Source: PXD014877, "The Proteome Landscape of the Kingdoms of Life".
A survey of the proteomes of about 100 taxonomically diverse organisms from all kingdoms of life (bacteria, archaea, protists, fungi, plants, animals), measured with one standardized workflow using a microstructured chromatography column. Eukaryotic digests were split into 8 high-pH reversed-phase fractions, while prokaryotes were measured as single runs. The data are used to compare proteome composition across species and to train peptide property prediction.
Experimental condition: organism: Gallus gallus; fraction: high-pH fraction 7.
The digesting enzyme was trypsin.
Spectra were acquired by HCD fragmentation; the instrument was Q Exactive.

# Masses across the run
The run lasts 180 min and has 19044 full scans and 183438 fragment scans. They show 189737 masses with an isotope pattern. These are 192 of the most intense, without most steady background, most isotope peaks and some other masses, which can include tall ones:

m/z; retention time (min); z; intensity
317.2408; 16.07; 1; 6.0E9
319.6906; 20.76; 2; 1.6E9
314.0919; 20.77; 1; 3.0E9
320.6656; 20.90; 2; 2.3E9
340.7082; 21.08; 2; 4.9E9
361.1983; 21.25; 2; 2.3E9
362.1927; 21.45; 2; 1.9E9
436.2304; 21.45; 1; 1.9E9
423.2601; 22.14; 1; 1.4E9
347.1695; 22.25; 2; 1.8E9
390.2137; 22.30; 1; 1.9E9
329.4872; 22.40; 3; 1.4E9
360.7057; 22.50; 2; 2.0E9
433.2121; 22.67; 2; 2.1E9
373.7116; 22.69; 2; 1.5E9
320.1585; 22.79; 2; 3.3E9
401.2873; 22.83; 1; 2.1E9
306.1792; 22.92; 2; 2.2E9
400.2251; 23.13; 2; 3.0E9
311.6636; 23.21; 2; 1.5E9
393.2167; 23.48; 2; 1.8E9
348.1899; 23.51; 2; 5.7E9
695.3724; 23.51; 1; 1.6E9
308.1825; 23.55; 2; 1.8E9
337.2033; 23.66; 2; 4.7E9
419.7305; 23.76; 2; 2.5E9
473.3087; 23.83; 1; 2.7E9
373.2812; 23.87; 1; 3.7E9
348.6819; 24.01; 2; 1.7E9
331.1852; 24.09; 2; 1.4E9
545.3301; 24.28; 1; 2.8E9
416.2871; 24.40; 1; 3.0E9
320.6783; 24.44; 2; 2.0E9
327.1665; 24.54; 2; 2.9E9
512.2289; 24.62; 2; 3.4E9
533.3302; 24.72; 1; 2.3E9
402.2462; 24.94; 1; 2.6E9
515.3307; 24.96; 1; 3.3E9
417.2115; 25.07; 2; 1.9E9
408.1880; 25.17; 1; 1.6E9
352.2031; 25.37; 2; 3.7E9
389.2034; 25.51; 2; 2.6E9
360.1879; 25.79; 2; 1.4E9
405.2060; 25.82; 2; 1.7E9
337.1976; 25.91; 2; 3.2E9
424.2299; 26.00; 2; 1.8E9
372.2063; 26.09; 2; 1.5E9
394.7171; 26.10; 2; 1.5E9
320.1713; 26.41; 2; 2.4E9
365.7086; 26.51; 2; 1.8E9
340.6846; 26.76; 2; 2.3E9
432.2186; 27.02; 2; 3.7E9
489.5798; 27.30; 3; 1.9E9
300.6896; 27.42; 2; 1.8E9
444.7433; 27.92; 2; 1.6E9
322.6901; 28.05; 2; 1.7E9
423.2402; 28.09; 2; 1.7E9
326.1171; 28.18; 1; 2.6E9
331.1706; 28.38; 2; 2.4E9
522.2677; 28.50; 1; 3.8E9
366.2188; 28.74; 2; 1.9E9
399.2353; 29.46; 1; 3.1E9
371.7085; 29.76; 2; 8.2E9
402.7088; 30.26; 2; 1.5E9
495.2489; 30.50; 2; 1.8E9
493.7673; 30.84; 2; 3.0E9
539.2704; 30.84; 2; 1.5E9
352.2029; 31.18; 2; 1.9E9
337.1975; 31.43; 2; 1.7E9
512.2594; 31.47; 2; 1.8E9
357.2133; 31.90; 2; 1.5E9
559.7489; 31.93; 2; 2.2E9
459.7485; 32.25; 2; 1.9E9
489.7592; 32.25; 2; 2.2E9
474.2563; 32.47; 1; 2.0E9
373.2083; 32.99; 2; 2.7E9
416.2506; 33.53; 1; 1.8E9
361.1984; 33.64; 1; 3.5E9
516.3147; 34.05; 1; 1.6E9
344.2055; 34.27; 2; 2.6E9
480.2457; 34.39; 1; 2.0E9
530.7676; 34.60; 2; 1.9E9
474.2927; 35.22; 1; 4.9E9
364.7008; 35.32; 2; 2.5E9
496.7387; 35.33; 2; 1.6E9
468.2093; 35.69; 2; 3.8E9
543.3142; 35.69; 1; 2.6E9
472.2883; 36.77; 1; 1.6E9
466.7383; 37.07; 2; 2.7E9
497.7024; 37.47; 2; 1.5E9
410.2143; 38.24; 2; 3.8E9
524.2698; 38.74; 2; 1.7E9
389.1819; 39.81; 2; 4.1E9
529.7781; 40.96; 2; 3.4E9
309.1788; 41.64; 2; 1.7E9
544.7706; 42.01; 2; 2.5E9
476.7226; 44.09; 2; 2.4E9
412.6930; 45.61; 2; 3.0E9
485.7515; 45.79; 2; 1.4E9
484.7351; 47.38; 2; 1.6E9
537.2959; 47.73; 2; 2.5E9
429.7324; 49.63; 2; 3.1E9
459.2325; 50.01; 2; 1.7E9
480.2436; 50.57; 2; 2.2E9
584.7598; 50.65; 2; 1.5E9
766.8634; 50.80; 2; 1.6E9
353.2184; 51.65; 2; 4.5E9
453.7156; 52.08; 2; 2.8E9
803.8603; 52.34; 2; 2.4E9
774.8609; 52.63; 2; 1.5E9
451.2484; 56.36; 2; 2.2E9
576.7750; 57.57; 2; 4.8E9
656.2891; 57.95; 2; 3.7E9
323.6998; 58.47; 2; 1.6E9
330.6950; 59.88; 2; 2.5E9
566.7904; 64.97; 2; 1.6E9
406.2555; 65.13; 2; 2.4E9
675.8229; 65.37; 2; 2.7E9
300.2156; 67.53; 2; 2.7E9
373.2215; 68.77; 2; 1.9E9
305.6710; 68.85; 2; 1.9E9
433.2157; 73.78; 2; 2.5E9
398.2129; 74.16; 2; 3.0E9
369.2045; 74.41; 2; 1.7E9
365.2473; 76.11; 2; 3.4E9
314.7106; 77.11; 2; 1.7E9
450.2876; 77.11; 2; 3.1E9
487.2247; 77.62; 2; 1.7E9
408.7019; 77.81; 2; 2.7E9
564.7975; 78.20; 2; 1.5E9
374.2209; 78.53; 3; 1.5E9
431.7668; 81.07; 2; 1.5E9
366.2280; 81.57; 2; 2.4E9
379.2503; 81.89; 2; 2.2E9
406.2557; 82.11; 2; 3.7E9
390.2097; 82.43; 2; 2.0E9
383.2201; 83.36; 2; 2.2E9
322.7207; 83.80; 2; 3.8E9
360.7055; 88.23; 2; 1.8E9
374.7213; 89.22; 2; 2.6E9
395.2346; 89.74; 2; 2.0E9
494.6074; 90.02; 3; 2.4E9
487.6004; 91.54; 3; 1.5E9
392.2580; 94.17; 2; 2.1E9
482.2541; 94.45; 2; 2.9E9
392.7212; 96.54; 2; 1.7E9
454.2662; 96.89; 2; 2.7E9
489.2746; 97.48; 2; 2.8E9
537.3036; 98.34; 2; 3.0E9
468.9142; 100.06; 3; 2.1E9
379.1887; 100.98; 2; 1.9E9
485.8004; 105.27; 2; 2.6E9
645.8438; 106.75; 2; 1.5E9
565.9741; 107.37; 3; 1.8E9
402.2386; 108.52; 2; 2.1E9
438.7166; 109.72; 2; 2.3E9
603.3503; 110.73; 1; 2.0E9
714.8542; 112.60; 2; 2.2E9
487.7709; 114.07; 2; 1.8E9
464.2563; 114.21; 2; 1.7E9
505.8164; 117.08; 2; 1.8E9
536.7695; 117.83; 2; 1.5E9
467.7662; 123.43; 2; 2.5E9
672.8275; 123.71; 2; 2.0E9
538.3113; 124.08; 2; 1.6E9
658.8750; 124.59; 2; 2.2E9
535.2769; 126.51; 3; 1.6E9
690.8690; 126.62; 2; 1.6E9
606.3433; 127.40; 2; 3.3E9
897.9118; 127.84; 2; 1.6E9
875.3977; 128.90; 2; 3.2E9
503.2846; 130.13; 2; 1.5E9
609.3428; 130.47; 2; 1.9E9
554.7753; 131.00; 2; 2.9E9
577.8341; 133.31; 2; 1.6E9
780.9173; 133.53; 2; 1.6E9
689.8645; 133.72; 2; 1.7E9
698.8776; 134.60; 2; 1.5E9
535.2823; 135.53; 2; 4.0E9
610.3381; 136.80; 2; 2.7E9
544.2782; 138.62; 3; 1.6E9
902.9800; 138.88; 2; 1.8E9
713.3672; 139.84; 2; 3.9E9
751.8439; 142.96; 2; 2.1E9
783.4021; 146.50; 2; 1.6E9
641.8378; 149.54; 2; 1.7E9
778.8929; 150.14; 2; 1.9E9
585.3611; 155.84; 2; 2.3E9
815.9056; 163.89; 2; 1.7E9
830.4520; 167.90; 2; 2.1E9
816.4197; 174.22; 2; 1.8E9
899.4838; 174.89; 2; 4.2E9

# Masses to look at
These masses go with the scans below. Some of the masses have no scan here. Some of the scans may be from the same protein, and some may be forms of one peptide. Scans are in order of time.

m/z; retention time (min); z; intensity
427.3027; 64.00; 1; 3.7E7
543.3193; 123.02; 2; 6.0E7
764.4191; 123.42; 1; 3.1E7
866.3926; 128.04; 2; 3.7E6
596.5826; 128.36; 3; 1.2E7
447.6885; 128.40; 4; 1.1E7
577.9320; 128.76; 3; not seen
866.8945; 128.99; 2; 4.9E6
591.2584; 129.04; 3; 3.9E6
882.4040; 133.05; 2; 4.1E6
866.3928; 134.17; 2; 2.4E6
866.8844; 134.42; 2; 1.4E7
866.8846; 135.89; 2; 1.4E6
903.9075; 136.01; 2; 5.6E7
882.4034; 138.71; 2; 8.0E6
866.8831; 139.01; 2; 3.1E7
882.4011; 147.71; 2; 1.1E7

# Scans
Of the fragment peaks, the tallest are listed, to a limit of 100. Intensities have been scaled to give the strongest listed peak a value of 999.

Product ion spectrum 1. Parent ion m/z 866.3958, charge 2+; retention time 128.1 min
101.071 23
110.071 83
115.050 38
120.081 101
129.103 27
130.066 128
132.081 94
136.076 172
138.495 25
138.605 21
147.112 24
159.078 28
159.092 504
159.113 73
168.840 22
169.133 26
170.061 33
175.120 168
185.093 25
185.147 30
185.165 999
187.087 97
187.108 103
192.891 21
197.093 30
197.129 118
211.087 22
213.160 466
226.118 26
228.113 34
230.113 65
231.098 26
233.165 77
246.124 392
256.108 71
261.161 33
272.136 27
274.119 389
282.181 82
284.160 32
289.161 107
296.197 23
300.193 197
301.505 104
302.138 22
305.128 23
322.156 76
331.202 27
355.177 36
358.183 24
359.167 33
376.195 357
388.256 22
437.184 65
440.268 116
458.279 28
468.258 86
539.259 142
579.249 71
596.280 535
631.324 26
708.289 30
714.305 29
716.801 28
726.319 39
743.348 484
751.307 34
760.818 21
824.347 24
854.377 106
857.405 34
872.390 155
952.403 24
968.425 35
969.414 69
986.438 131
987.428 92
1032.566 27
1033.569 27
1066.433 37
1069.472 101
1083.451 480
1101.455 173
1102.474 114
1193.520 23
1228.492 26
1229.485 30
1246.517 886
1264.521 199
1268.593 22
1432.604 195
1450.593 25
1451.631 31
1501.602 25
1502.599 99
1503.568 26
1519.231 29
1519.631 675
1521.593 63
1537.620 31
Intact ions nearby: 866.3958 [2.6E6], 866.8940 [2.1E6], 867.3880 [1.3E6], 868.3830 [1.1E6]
What each peak is: 175.120 = y1 +R; 289.161 = y2 +N; 376.195 = y3 +S; 539.259 = y4 +Y; 596.280 = y5 +G; 743.348 = y6 +F; 872.390 = y7 +E; 986.438 = y8 +N; 1083.451 = y9 +D(-18.01); 1246.517 = y10 +Y; 1432.604 = y11 +W; 716.801 = y11++; 1519.631 = y12 +S; 213.160 = b2 +LV; 300.193 = b3 +S; 1193.520 = b10; 272.136 = y2-NH3; 358.183 = y3-H2O; 359.167 = y3-NH3; 579.249 = y5-NH3; 726.319 = y6-NH3; 854.377 = y7-H2O; 968.425 = y8-H2O; 969.414 = y8-NH3; 1066.433 = y9-NH3; 1228.492 = y10-H2O; 1229.485 = y10-NH3; 708.289 = y11-NH3++; 1501.602 = y12-H2O; 1502.599 = y12-NH3; 751.307 = y12-H2O++; 282.181 = b3-H2O; 468.258 = b4-H2O; 631.324 = b5-H2O; 185.165 = a2; 159.113 = internal-VS-CO; 187.108 = internal-VS; 246.124 = internal-SW-CO; 256.108 = internal-SW-H2O; 274.119 = internal-SW; 437.184 = internal-SWY; 120.081 = F immonium; 136.076 = Y immonium; 159.092 = W immonium
Candidates:
#1 LVSWYD(-18.01)NEFGYSNR	0.90

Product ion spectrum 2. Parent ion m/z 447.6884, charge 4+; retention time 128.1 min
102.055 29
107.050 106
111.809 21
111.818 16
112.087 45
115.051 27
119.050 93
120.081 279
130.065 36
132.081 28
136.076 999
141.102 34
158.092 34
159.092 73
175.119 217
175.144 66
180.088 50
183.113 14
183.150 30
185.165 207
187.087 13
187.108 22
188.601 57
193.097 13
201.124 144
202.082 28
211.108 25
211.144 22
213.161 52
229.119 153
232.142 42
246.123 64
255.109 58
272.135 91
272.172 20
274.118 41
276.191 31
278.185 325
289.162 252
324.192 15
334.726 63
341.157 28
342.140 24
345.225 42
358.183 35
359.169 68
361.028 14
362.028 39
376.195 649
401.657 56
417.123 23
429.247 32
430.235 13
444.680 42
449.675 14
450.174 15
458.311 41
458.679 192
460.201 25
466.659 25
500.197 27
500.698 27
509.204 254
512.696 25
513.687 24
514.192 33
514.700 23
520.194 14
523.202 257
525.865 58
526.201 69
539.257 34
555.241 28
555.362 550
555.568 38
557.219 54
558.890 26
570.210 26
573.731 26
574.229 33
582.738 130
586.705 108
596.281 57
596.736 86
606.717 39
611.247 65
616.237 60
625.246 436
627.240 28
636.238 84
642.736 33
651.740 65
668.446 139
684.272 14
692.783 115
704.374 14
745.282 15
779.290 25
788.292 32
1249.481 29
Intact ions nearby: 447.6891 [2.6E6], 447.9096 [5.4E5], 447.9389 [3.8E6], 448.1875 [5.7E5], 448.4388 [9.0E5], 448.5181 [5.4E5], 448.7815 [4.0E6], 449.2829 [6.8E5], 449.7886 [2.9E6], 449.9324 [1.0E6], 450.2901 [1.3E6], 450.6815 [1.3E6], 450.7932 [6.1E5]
Relative to scan 1, this peptide measures about 55.95 Da heavier. The peaks in common include that scan's b2, y1, y2, y3, y4 and y5. Moved by the same mass: that scan's b10 to 1249.481.
What each peak is: 175.119 = y1 +R; 289.162 = y2 +N; 376.195 = y3 +S; 188.601 = y3++; 539.257 = y4 +Y; 596.281 = y5 +G; 570.210 = y9++; 651.740 = y10++ +Y; 788.292 = y12++ +SW; 213.161 = b2 +LV; 1249.481 = b10; 158.092 = y1-NH3; 272.135 = y2-NH3; 358.183 = y3-H2O; 359.169 = y3-NH3; 180.088 = y3-NH3++; 642.736 = y10-H2O++; 779.290 = y12-H2O++; 185.165 = a2; 102.055 = E immonium; 112.087 = R-NH3 immonium; 120.081 = F immonium; 136.076 = Y immonium; 159.092 = W immonium
Candidates:
#1 LVSWYDNEFGYSNR + a calcium ion in place of two protons (+37.947 Da) (site open)	0.90

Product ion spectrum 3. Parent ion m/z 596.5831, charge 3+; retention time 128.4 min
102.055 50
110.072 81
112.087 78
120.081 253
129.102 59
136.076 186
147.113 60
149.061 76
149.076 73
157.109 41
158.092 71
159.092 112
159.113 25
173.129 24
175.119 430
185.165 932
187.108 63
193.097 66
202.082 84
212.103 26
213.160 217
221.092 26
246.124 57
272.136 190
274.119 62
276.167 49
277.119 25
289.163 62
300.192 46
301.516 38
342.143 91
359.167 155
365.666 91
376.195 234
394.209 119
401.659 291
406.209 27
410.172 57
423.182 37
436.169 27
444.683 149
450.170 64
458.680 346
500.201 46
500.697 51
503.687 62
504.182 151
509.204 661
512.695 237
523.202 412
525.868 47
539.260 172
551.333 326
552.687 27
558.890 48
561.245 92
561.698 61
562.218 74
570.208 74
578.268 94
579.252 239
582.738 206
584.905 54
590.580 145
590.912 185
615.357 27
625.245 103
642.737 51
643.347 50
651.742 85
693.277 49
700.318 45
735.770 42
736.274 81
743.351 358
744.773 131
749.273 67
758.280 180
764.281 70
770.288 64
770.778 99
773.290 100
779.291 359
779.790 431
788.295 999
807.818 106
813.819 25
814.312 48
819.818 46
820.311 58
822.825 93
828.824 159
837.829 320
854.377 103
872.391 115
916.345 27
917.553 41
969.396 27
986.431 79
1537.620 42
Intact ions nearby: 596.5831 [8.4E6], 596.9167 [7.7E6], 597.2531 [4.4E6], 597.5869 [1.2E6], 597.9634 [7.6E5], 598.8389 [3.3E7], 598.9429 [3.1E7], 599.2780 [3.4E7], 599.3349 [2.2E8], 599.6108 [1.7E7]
Same neutral mass as scan 2, at another charge and at about the same time. The peaks in common include scan 2's b2, y1, y2, y3, y4, y9++, y10++ and y12++.
What each peak is: 175.119 = y1 +R; 289.163 = y2 +N; 376.195 = y3 +S; 539.260 = y4 +Y; 743.351 = y6 +FG; 872.391 = y7 +E; 986.431 = y8 +N; 570.208 = y9++ +D(+37.95); 651.742 = y10++ +Y; 744.773 = y11++ +W; 788.295 = y12++ +S; 525.868 = y12+++; 837.829 = y13++ +V; 558.890 = y13+++; 213.160 = b2 +LV; 300.192 = b3 +S; 916.345 = b7; 157.109 = y1-H2O; 158.092 = y1-NH3; 272.136 = y2-NH3; 359.167 = y3-NH3; 578.268 = y5-H2O; 579.252 = y5-NH3; 854.377 = y7-H2O; 969.396 = y8-NH3; 561.698 = y9-NH3++; 642.737 = y10-H2O++; 735.770 = y11-H2O++; 736.274 = y11-NH3++; 779.291 = y12-H2O++; 779.790 = y12-NH3++; 828.824 = y13-H2O++; 185.165 = a2; 590.580 = parent-H2O+++; 590.912 = parent-NH3+++; 159.113 = internal-VS-CO; 187.108 = internal-VS; 193.097 = internal-GY-CO; 202.082 = internal-SN; 221.092 = internal-GY; 246.124 = internal-SW-CO; 274.119 = internal-SW; 277.119 = internal-EF; 102.055 = E immonium; 112.087 = R-NH3 immonium; 120.081 = F immonium; 136.076 = Y immonium; 159.092 = W immonium
Candidates:
#1 LVSWYDNEFGYSNR + a calcium ion in place of two protons (+37.947 Da) (site open)	0.90

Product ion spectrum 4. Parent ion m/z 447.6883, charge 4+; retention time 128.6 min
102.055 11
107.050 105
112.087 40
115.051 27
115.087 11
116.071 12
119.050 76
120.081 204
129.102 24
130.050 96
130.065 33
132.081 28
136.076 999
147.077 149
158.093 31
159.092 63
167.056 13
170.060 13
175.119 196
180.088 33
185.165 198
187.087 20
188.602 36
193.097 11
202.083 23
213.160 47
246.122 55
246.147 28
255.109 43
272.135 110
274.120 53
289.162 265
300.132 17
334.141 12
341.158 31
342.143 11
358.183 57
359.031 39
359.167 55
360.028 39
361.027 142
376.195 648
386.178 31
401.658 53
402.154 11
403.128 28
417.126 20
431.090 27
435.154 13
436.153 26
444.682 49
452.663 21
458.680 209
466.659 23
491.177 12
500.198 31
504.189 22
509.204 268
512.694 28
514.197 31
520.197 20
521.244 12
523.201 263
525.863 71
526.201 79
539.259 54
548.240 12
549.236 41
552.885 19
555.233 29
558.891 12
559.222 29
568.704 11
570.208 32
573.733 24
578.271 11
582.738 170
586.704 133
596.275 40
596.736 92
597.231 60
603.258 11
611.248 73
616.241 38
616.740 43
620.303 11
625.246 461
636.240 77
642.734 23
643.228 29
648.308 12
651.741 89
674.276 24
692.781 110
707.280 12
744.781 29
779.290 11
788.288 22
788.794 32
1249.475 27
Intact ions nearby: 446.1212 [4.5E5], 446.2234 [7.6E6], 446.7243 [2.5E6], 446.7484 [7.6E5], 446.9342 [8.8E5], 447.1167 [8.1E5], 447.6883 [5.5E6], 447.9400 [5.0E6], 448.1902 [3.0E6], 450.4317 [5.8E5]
Same precursor as scan 2. Recurring here: that scan's y2, y3, y3++, y4, y5, y9++, y10++ and y12++.
What each peak is: 175.119 = y1 +R; 289.162 = y2 +N; 376.195 = y3 +S; 188.602 = y3++; 539.259 = y4 +Y; 596.275 = y5 +G; 570.208 = y9++; 651.741 = y10++ +Y; 744.781 = y11++ +W; 788.288 = y12++ +S; 213.160 = b2 +LV; 1249.475 = b10; 158.093 = y1-NH3; 272.135 = y2-NH3; 358.183 = y3-H2O; 359.167 = y3-NH3; 180.088 = y3-NH3++; 521.244 = y4-H2O; 578.271 = y5-H2O; 642.734 = y10-H2O++; 643.228 = y10-NH3++; 779.290 = y12-H2O++; 185.165 = a2; 202.083 = internal-SN; 246.122 = internal-SW-CO; 274.120 = internal-SW; 334.141 = internal-EFG; 431.090 = internal-YD(+37.95)N; 102.055 = E immonium; 112.087 = R-NH3 immonium; 120.081 = F immonium; 136.076 = Y immonium; 159.092 = W immonium; 788.794 = y12++ 13C
Candidates:
#1 LVSWYDNEFGYSNR + a calcium ion in place of two protons (+37.947 Da) (site open)	0.90

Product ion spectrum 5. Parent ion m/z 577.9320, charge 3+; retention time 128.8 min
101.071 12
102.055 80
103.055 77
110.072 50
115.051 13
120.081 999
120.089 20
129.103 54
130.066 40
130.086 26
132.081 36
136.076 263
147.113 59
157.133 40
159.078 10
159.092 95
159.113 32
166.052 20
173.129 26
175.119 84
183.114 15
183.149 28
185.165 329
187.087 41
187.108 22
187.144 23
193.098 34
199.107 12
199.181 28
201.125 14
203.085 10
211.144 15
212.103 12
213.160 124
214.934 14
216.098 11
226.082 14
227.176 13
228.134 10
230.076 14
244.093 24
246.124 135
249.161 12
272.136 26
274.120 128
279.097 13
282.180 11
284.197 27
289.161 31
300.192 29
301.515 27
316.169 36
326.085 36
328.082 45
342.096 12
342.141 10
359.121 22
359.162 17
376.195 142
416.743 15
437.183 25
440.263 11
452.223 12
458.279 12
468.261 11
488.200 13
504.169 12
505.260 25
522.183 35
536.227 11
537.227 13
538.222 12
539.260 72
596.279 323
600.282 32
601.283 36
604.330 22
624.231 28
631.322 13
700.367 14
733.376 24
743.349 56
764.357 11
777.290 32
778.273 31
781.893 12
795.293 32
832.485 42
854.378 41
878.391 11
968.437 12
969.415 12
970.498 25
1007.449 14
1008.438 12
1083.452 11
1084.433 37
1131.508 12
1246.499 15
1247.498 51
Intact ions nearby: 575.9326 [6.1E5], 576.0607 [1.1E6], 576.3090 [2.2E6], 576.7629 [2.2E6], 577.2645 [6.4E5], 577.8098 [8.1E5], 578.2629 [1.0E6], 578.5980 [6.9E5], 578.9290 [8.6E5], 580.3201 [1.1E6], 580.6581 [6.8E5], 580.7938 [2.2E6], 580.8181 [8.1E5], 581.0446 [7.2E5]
Same neutral mass as scan 1, in a different charge state. A modification may sit on another residue here, which would move the fragments between the two sites. Recurring here: that scan's y1, y2, y3, y4, y5, y6, y9 and y10.
What each peak is: 175.119 = y1 +R; 289.161 = y2 +N; 376.195 = y3 +S; 539.260 = y4 +Y; 596.279 = y5 +G; 743.349 = y6 +F; 854.378 = y7 +E(-18.01); 968.437 = y8 +N; 1083.452 = y9 +D; 1246.499 = y10 +Y; 213.160 = b2 +LV; 300.192 = b3 +S; 764.357 = b6 +WYD; 272.136 = y2-NH3; 359.162 = y3-NH3; 282.180 = b3-H2O; 468.261 = b4-H2O; 631.322 = b5-H2O; 185.165 = a2; 159.113 = internal-VS-CO; 187.108 = internal-VS; 226.082 = internal-NE(-18.01); 230.076 = internal-DN; 246.124 = internal-SW-CO; 274.120 = internal-SW; 279.097 = internal-YD; 437.183 = internal-SWY; 120.081 = F immonium; 136.076 = Y immonium; 159.092 = W immonium
Candidates:
#1 LVSWYDNE(-18.01)FGYSNR	0.70
#2 LVSWYD(-18.01)NEFGYSNR	0.10
#3 LVS(-18.01)WYDNEFGYSNR	0.05
Same sequence; the site is what is uncertain.

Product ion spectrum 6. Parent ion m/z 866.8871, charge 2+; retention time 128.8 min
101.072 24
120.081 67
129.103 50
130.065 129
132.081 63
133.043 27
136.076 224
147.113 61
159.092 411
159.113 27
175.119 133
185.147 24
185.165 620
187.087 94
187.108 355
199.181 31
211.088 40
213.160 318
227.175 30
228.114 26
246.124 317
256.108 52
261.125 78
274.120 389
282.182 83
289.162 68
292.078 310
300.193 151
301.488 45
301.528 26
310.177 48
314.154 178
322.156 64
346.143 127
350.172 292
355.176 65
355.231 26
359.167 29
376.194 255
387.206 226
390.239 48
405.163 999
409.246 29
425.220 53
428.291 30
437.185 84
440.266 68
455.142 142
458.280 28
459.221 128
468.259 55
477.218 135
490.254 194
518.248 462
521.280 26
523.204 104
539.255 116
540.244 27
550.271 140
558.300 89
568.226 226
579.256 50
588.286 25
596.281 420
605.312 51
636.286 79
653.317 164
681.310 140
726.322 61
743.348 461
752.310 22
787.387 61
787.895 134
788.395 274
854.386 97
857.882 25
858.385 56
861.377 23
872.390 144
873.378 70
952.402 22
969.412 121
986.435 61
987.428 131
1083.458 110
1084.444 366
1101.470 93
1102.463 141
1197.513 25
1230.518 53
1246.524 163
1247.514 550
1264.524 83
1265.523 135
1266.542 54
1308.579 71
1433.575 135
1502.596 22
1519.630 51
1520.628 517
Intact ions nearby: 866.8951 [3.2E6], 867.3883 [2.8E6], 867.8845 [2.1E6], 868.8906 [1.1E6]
What each peak is: no ion series assigned
Candidates: unidentified

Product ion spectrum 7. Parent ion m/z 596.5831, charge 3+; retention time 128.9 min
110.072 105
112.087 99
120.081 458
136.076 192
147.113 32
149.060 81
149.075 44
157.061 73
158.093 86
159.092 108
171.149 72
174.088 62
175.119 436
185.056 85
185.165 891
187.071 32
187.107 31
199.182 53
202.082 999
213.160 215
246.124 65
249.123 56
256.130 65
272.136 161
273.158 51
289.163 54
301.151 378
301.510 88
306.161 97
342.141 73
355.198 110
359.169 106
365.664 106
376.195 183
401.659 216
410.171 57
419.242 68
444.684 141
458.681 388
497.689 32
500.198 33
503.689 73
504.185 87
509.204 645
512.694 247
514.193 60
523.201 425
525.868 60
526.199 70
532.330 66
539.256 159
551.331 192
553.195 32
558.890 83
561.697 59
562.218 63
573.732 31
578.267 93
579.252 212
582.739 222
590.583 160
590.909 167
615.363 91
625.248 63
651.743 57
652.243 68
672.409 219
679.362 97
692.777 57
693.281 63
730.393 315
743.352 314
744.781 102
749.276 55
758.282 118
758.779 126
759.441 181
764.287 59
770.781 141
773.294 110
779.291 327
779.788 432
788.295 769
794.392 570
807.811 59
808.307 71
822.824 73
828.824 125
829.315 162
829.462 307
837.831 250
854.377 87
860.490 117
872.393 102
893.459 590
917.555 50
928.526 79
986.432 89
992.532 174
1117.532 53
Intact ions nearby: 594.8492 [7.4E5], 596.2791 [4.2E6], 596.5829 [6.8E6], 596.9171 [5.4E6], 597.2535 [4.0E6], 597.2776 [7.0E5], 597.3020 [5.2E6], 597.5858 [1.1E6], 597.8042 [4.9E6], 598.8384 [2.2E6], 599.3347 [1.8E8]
Same precursor as scan 3. Shared peaks include that scan's y7, y8, y10++, y11++, y12++, y12+++, y13++ and y13+++.
What each peak is: 175.119 = y1 +R; 289.163 = y2 +N; 376.195 = y3 +S; 539.256 = y4 +Y; 743.352 = y6 +FG; 872.393 = y7 +E; 986.432 = y8 +N; 651.743 = y10++ +YD(+37.95); 744.781 = y11++ +W; 788.295 = y12++ +S; 525.868 = y12+++; 837.831 = y13++ +V; 558.890 = y13+++; 213.160 = b2 +LV; 158.093 = y1-NH3; 272.136 = y2-NH3; 359.169 = y3-NH3; 578.267 = y5-H2O; 579.252 = y5-NH3; 854.377 = y7-H2O; 561.697 = y9-NH3++; 779.291 = y12-H2O++; 779.788 = y12-NH3++; 828.824 = y13-H2O++; 829.315 = y13-NH3++; 185.165 = a2; 590.583 = parent-H2O+++; 590.909 = parent-NH3+++; 112.087 = R-NH3 immonium; 120.081 = F immonium; 136.076 = Y immonium; 159.092 = W immonium; 526.199 = y12+++ 13C; 652.243 = y10++ 13C
Candidates:
#1 LVSWYDNEFGYSNR plus a calcium ion in place of two protons (+37.947 Da), site not determined	0.90

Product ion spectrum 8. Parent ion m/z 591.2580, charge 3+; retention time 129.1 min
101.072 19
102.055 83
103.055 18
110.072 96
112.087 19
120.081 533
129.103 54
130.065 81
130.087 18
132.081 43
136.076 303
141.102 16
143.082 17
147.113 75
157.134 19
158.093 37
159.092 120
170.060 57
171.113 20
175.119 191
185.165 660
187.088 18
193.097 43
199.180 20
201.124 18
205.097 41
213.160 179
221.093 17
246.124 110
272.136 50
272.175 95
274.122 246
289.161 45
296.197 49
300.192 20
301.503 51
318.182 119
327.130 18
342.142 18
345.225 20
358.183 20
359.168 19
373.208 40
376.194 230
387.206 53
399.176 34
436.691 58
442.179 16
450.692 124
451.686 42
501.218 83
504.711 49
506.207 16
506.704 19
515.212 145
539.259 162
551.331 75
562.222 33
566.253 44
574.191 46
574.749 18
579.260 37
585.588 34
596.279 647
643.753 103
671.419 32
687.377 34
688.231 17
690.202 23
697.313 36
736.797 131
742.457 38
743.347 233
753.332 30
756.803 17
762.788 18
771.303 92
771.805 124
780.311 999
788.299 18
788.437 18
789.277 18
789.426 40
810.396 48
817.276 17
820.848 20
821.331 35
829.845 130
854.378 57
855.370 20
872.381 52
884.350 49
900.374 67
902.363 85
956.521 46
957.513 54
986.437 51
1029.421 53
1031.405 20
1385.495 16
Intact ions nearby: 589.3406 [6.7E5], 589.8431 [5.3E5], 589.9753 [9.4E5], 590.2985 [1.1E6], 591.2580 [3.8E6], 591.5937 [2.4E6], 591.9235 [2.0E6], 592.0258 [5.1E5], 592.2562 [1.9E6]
Relative to scan 4, this peptide measures about 15.97 Da lighter. Shared peaks include scan 4's b2, y1, y2, y3, y4 and y5. Moved by the same mass, divided by the ion's charge: scan 4's y9++ to 562.222, y10++ to 643.753, y11++ to 736.797, y12++ to 780.311.
What each peak is: 175.119 = y1 +R; 289.161 = y2 +N; 376.194 = y3 +S; 539.259 = y4 +Y; 596.279 = y5 +G; 743.347 = y6 +F; 872.381 = y7 +E; 436.691 = y7++; 986.437 = y8 +N; 562.222 = y9++ +D(+21.98); 643.753 = y10++ +Y; 736.797 = y11++ +W; 780.311 = y12++ +S; 829.845 = y13++ +V; 213.160 = b2 +LV; 300.192 = b3 +S; 900.374 = b7; 1029.421 = b8 +E; 158.093 = y1-NH3; 272.136 = y2-NH3; 358.183 = y3-H2O; 359.168 = y3-NH3; 579.260 = y5-NH3; 854.378 = y7-H2O; 855.370 = y7-NH3; 771.303 = y12-H2O++; 771.805 = y12-NH3++; 820.848 = y13-H2O++; 821.331 = y13-NH3++; 185.165 = a2; 585.588 = parent-NH3+++; 193.097 = internal-GY-CO; 205.097 = internal-FG; 221.093 = internal-GY; 574.191 = internal-SWYD(+21.98); 102.055 = E immonium; 112.087 = R-NH3 immonium; 120.081 = F immonium; 136.076 = Y immonium; 159.092 = W immonium
Candidates:
#1 LVSWYDNEFGYSNR + a sodium ion in place of a proton (+21.982 Da) (site open)	0.90

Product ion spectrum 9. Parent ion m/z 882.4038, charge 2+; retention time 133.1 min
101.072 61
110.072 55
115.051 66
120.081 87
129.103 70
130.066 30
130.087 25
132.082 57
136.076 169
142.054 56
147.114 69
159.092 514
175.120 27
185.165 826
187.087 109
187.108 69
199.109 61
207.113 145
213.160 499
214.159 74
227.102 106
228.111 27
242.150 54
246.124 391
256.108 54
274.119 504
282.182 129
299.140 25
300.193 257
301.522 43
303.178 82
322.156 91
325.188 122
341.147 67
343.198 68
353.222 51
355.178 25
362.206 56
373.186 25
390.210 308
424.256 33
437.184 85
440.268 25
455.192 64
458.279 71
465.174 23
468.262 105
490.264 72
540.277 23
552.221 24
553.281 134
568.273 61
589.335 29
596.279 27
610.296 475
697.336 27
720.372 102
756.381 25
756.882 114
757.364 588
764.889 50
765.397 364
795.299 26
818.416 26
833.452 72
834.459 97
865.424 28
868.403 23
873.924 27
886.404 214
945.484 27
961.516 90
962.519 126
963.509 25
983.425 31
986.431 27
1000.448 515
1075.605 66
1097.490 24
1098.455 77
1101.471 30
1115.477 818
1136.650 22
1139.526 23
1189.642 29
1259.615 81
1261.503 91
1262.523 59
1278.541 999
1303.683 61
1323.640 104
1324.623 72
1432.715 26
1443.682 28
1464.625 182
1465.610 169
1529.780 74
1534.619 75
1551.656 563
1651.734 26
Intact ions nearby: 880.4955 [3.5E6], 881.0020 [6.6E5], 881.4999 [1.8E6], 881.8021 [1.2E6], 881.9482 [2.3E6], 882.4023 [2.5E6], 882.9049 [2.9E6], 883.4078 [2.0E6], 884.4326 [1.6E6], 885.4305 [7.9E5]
Relative to scan 1, this peptide measures about 32.02 Da heavier. Recurring here: scan 1's b2 and b3. Moved by the same mass: that scan's y9 to 1115.477, y10 to 1278.541, y11 to 1464.625, y12 to 1551.656.
What each peak is: 303.178 = y2 +NR(+14.02); 390.210 = y3 +S; 610.296 = y5 +GY; 757.364 = y6 +F; 886.404 = y7 +E; 1000.448 = y8 +N; 1115.477 = y9 +D; 1278.541 = y10 +Y; 1464.625 = y11 +W; 1551.656 = y12 +S; 213.160 = b2 +LV; 300.193 = b3 +S; 373.186 = y3-NH3; 868.403 = y7-H2O; 983.425 = y8-NH3; 1098.455 = y9-NH3; 1534.619 = y12-NH3; 282.182 = b3-H2O; 468.262 = b4-H2O; 185.165 = a2; 187.108 = internal-VS; 246.124 = internal-SW-CO; 256.108 = internal-SW-H2O; 274.119 = internal-SW; 437.184 = internal-SWY; 455.192 = internal-FGYS; 120.081 = F immonium; 136.076 = Y immonium; 159.092 = W immonium
Candidates:
#1 LVSWYDNEFGYSNR(+14.02)	0.70

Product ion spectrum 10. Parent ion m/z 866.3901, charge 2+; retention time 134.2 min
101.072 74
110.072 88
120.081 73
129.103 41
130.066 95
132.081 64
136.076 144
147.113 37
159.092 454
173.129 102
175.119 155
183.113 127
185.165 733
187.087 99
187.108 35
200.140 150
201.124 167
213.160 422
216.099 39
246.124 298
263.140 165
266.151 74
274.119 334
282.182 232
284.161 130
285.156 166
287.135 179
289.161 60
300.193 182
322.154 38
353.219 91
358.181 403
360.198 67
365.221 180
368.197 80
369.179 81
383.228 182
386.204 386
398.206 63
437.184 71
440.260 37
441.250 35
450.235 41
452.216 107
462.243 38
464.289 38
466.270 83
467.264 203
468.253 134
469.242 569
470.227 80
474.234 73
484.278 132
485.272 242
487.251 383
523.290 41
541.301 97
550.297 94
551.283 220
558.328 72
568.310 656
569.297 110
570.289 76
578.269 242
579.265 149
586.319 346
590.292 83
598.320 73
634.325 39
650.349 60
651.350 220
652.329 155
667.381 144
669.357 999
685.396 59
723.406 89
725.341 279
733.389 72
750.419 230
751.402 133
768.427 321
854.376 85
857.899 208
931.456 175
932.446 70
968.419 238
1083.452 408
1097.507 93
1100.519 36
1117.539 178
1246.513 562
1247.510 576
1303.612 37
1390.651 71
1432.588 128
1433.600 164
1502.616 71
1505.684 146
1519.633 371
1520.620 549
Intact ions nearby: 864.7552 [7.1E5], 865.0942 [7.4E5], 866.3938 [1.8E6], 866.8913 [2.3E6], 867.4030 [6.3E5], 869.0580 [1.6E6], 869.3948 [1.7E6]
Same precursor as scan 1, but 6 min later. A modification may sit on another residue here, which would move the fragments between the two sites. The peaks in common include that scan's b2, b3, y1, y2, y9, y10, y11 and y12.
What each peak is: 175.119 = y1 +R; 289.161 = y2 +N; 358.181 = y3 +S(-18.01); 578.269 = y5 +GY; 725.341 = y6 +F; 854.376 = y7 +E; 968.419 = y8 +N; 1083.452 = y9 +D; 1246.513 = y10 +Y; 1432.588 = y11 +W; 1519.633 = y12 +S; 213.160 = b2 +LV; 300.193 = b3 +S; 1502.616 = y12-NH3; 282.182 = b3-H2O; 468.253 = b4-H2O; 185.165 = a2; 437.184 = internal-SWY; 120.081 = F immonium; 136.076 = Y immonium; 159.092 = W immonium; 1247.510 = y10 13C; 1433.600 = y11 13C
Candidates:
#1 LVSWYDNEFGYS(-18.01)NR	0.90

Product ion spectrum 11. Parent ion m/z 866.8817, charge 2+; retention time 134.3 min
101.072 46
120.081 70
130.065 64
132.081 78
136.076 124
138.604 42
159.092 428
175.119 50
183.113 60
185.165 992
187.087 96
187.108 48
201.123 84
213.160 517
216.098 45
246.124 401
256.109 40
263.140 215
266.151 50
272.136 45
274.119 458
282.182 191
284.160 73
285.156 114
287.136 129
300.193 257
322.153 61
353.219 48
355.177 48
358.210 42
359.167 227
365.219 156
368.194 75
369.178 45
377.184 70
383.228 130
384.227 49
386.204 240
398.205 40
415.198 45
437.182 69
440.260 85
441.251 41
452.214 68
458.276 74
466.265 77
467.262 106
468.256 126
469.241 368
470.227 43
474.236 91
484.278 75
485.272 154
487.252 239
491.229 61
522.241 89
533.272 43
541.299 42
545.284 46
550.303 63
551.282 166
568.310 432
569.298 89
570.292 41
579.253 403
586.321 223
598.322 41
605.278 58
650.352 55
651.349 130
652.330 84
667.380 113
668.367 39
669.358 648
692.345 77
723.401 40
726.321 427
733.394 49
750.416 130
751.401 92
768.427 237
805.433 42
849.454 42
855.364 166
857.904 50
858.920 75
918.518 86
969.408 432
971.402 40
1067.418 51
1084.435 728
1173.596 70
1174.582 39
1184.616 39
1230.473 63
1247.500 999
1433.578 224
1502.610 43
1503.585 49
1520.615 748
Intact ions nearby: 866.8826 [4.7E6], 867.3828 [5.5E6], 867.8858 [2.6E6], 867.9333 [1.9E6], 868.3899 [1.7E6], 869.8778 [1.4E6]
Compared with scan 1, the neutral mass is about 0.97 Da heavier. The peaks in common include scan 1's b2, b3 and y1. Shifted by that mass: that scan's y9 to 1084.435, y10 to 1247.500, y11 to 1433.578, y12 to 1520.615.
What each peak is: 175.119 = y1 +R; 272.136 = y2 +N(-17.03); 359.167 = y3 +S; 579.253 = y5 +GY; 726.321 = y6 +F; 855.364 = y7 +E; 969.408 = y8 +N; 1084.435 = y9 +D; 1247.500 = y10 +Y; 1433.578 = y11 +W; 1520.615 = y12 +S; 213.160 = b2 +LV; 300.193 = b3 +S; 1067.418 = y9-NH3; 1230.473 = y10-NH3; 1502.610 = y12-H2O; 1503.585 = y12-NH3; 282.182 = b3-H2O; 185.165 = a2; 187.108 = internal-VS; 246.124 = internal-SW-CO; 256.109 = internal-SW-H2O; 274.119 = internal-SW; 437.182 = internal-SWY; 120.081 = F immonium; 136.076 = Y immonium; 159.092 = W immonium
Candidates:
#1 LVSWYDNEFGYSN(-17.03)R	0.75

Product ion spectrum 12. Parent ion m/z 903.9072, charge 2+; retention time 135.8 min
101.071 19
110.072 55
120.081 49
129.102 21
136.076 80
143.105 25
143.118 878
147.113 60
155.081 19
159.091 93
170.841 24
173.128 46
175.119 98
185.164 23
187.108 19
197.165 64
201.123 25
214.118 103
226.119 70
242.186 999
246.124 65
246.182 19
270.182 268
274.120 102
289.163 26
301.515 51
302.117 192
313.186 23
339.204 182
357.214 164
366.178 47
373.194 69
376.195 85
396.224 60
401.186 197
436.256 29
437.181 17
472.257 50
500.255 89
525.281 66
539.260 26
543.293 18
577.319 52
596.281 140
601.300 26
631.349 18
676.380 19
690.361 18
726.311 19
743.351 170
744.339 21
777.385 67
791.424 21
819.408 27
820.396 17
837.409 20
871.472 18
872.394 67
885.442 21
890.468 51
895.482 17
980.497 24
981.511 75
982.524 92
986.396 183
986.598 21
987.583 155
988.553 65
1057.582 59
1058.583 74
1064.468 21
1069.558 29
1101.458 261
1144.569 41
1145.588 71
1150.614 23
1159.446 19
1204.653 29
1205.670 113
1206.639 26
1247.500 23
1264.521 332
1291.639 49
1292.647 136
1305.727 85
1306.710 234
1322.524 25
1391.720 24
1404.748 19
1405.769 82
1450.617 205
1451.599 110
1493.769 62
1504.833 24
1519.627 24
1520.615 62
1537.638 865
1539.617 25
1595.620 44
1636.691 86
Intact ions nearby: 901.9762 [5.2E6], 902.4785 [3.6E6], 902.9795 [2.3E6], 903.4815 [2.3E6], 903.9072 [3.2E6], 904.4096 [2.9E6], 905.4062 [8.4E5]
Against scan 3, this peptide measures about 19.07 Da heavier. Recurring here: scan 3's y1, y2, y3, y4, y6 and y7.
What each peak is: 175.119 = y1 +R; 289.163 = y2 +N; 376.195 = y3 +S; 539.260 = y4 +Y; 596.281 = y5 +G; 743.351 = y6 +F; 872.394 = y7 +E; 1101.458 = y9 +DN; 1264.521 = y10 +Y; 1450.617 = y11 +W; 1537.638 = y12 +S; 1636.691 = y13 +V; 270.182 = b2 +(+57.02)-LV; 357.214 = b3 +S; 543.293 = b4 +W; 1064.468 = b8; 726.311 = y6-NH3; 1247.500 = y10-NH3; 1519.627 = y12-H2O; 1520.615 = y12-NH3; 339.204 = b3-H2O; 525.281 = b4-H2O; 143.118 = a1; 242.186 = a2; 187.108 = internal-VS; 246.124 = internal-SW-CO; 274.120 = internal-SW; 437.181 = internal-SWY; 120.081 = F immonium; 136.076 = Y immonium; 159.091 = W immonium
Candidates:
#1 (+57.02)-LVSWYDNEFGYSNR	0.80

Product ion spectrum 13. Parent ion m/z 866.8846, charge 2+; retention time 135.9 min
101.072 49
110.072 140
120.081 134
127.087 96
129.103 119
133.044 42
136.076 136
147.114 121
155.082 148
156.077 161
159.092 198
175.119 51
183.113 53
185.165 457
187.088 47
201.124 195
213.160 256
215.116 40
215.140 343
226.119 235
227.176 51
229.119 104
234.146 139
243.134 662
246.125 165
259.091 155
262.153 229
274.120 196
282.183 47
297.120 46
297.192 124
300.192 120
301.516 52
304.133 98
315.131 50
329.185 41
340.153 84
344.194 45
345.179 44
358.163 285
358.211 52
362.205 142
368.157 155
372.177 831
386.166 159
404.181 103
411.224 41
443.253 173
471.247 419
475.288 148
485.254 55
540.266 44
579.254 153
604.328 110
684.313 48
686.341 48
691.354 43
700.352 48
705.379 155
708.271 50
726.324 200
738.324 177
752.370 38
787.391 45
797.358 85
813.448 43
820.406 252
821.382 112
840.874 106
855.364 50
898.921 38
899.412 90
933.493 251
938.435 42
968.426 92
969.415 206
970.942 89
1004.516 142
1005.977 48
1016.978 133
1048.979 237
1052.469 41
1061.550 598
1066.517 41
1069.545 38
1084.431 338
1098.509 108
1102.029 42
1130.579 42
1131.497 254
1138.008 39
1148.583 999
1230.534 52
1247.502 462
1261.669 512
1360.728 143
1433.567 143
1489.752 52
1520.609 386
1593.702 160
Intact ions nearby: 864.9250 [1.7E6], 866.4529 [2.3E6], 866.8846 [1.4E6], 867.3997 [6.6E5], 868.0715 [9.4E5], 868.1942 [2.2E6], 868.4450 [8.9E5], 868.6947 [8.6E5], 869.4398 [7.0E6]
Compared with scan 1, the neutral mass is about 0.98 Da heavier. The peaks in common include that scan's b2, b3 and y1. Moved by the same mass: scan 1's y9 to 1084.431, y10 to 1247.502, y11 to 1433.567, y12 to 1520.609.
What each peak is: 175.119 = y1 +R; 579.254 = y5; 726.324 = y6 +F; 855.364 = y7 +E; 969.415 = y8 +N; 1084.431 = y9 +D; 1247.502 = y10 +Y; 1433.567 = y11 +W; 1520.609 = y12 +S; 213.160 = b2 +LV; 300.192 = b3 +S; 282.183 = b3-H2O; 185.165 = a2; 120.081 = F immonium; 136.076 = Y immonium; 159.092 = W immonium
Candidates:
#1 LVSWYDNEFGYSN(-17.03)R	0.70

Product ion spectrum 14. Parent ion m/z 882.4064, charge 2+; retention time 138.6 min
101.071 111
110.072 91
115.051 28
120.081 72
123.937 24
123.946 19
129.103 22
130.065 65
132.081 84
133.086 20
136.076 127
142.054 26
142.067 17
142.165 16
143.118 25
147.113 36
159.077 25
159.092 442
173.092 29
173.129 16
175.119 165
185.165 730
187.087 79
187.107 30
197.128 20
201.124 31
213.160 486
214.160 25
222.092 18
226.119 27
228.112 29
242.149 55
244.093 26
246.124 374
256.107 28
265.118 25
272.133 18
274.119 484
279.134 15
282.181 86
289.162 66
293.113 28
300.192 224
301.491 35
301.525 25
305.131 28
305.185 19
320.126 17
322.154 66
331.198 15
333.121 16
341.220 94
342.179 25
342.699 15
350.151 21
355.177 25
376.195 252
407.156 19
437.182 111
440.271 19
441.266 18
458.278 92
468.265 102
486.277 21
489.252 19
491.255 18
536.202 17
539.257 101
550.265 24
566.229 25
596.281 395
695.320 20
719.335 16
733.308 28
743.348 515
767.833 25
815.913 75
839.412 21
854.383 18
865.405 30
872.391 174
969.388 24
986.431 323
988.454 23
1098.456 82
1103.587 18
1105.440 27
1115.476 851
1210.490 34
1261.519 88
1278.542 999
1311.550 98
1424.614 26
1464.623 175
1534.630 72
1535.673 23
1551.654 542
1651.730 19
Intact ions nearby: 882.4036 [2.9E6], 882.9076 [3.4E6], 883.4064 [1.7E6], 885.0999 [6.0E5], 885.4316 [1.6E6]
What each peak is: no ion series assigned
Candidates: no peptide assigned

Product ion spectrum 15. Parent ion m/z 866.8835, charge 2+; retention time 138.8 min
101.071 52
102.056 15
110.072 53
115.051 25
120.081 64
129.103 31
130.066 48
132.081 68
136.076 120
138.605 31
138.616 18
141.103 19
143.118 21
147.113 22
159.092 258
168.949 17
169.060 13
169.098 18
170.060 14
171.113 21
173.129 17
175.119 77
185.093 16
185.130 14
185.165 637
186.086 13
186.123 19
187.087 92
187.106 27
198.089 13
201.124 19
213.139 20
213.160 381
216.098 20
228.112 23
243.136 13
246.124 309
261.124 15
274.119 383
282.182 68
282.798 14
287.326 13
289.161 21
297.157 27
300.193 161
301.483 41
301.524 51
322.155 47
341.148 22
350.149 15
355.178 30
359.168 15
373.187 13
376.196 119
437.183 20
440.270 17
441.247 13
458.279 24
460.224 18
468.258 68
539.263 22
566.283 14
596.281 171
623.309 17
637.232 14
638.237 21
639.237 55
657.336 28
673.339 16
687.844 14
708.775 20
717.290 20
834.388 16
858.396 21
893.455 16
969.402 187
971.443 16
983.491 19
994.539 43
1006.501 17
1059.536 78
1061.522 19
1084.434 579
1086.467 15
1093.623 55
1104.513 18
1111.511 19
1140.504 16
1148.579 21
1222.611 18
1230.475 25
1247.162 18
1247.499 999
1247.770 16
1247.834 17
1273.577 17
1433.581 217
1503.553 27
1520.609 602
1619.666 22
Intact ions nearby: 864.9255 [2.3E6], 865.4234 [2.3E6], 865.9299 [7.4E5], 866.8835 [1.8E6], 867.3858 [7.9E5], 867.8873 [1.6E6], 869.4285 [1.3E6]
Compared with scan 1, the neutral mass is about 0.98 Da heavier. Recurring here: that scan's b2, b3, y1, y2, y3, y4 and y5. Shifted by that mass, divided by the ion's charge: scan 1's y9 to 1084.434, y10 to 1247.499, y11 to 1433.581, y11++ to 717.290, y12 to 1520.609.
What each peak is: 175.119 = y1 +R; 289.161 = y2 +N; 376.196 = y3 +S; 539.263 = y4 +Y; 596.281 = y5 +G; 969.402 = y8 +N(-17.03)EF; 1084.434 = y9 +D; 1247.499 = y10 +Y; 1433.581 = y11 +W; 717.290 = y11++; 1520.609 = y12 +S; 1619.666 = y13 +V; 213.160 = b2 +LV; 300.193 = b3 +S; 359.168 = y3-NH3; 1230.475 = y10-NH3; 708.775 = y11-NH3++; 282.182 = b3-H2O; 468.258 = b4-H2O; 185.165 = a2; 169.098 = internal-VS-H2O; 187.106 = internal-VS; 246.124 = internal-SW-CO; 274.119 = internal-SW; 322.155 = internal-WY-CO; 350.149 = internal-WY; 355.178 = internal-VSW-H2O; 373.187 = internal-VSW; 437.183 = internal-SWY; 102.056 = E immonium; 120.081 = F immonium; 136.076 = Y immonium; 159.092 = W immonium
Candidates:
#1 LVSWYDN(-17.03)EFGYSNR	0.70

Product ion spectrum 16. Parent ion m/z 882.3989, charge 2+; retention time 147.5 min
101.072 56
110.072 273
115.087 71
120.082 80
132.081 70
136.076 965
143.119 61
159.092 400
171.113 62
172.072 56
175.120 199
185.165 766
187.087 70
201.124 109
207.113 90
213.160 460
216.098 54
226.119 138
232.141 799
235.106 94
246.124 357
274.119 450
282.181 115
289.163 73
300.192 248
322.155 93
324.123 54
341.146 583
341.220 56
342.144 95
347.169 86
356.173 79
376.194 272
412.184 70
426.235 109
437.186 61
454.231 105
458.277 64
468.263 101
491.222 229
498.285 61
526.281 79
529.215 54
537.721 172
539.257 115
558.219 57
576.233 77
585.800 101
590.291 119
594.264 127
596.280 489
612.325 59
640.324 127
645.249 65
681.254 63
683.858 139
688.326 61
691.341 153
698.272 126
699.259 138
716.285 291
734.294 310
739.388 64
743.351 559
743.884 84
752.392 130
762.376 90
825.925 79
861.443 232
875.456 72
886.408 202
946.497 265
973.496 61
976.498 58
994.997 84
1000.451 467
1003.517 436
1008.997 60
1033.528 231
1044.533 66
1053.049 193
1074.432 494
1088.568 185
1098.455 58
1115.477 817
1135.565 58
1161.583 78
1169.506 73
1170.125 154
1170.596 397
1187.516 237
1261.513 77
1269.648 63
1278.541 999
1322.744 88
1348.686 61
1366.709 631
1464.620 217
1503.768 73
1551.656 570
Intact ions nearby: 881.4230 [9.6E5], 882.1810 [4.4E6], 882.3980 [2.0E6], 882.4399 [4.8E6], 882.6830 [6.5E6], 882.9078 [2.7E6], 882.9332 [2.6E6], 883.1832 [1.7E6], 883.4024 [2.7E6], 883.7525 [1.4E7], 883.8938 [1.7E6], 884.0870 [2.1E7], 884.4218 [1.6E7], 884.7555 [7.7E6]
Compared with scan 8, the neutral mass is about 7.97 Da lighter. Recurring here: that scan's b2, b3, y1, y2, y3, y4, y5 and y6.
What each peak is: 175.120 = y1 +R; 289.163 = y2 +N; 376.194 = y3 +S; 539.257 = y4 +Y; 596.280 = y5 +G; 743.351 = y6 +F; 886.408 = y7 +E(+14.02); 1000.451 = y8 +N; 1115.477 = y9 +D; 1278.541 = y10 +Y; 1464.620 = y11 +W; 1551.656 = y12 +S; 213.160 = b2 +LV; 300.192 = b3 +S; 1098.455 = y9-NH3; 1261.513 = y10-NH3; 282.181 = b3-H2O; 468.263 = b4-H2O; 185.165 = a2; 246.124 = internal-SW-CO; 274.119 = internal-SW; 437.186 = internal-SWY; 120.082 = F immonium; 136.076 = Y immonium; 159.092 = W immonium
Candidates:
#1 LVSWYDNE(+14.02)FGYSNR	0.90

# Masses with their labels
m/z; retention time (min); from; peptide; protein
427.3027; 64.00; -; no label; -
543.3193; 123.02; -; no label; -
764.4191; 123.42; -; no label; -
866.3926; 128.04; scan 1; LVSWYD(-18.01)NEFGYSNR; GAPDH (or a close relative)
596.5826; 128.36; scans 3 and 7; LVSWYDNEFGYSNR and a calcium ion in place of two protons (+37.947 Da), position not fixed by the fragments; GAPDH (or a close relative)
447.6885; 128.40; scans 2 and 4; LVSWYDNEFGYSNR and a calcium ion in place of two protons (+37.947 Da), position not fixed by the fragments; GAPDH (or a close relative)
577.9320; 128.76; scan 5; LVSWYDNE(-18.01)FGYSNR (site uncertain); GAPDH (or a close relative)
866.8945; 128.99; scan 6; no label; -
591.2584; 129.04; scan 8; LVSWYDNEFGYSNR + a sodium ion in place of a proton (+21.982 Da) (site open); GAPDH (or a close relative)
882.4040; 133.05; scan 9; LVSWYDNEFGYSNR(+14.02) (uncertain); GAPDH (or a close relative), if the peptide is right
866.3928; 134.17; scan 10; LVSWYDNEFGYS(-18.01)NR; GAPDH (or a close relative)
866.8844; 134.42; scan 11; LVSWYDNEFGYSN(-17.03)R (uncertain); GAPDH (or a close relative), if the peptide is right
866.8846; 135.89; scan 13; LVSWYDNEFGYSN(-17.03)R (uncertain); GAPDH (or a close relative), if the peptide is right
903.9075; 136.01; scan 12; (+57.02)-LVSWYDNEFGYSNR (uncertain); GAPDH (or a close relative), if the peptide is right
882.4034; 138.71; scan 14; no label; -
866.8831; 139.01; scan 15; LVSWYDN(-17.03)EFGYSNR (uncertain); GAPDH (or a close relative), if the peptide is right
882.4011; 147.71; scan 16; LVSWYDNE(+14.02)FGYSNR; GAPDH (or a close relative)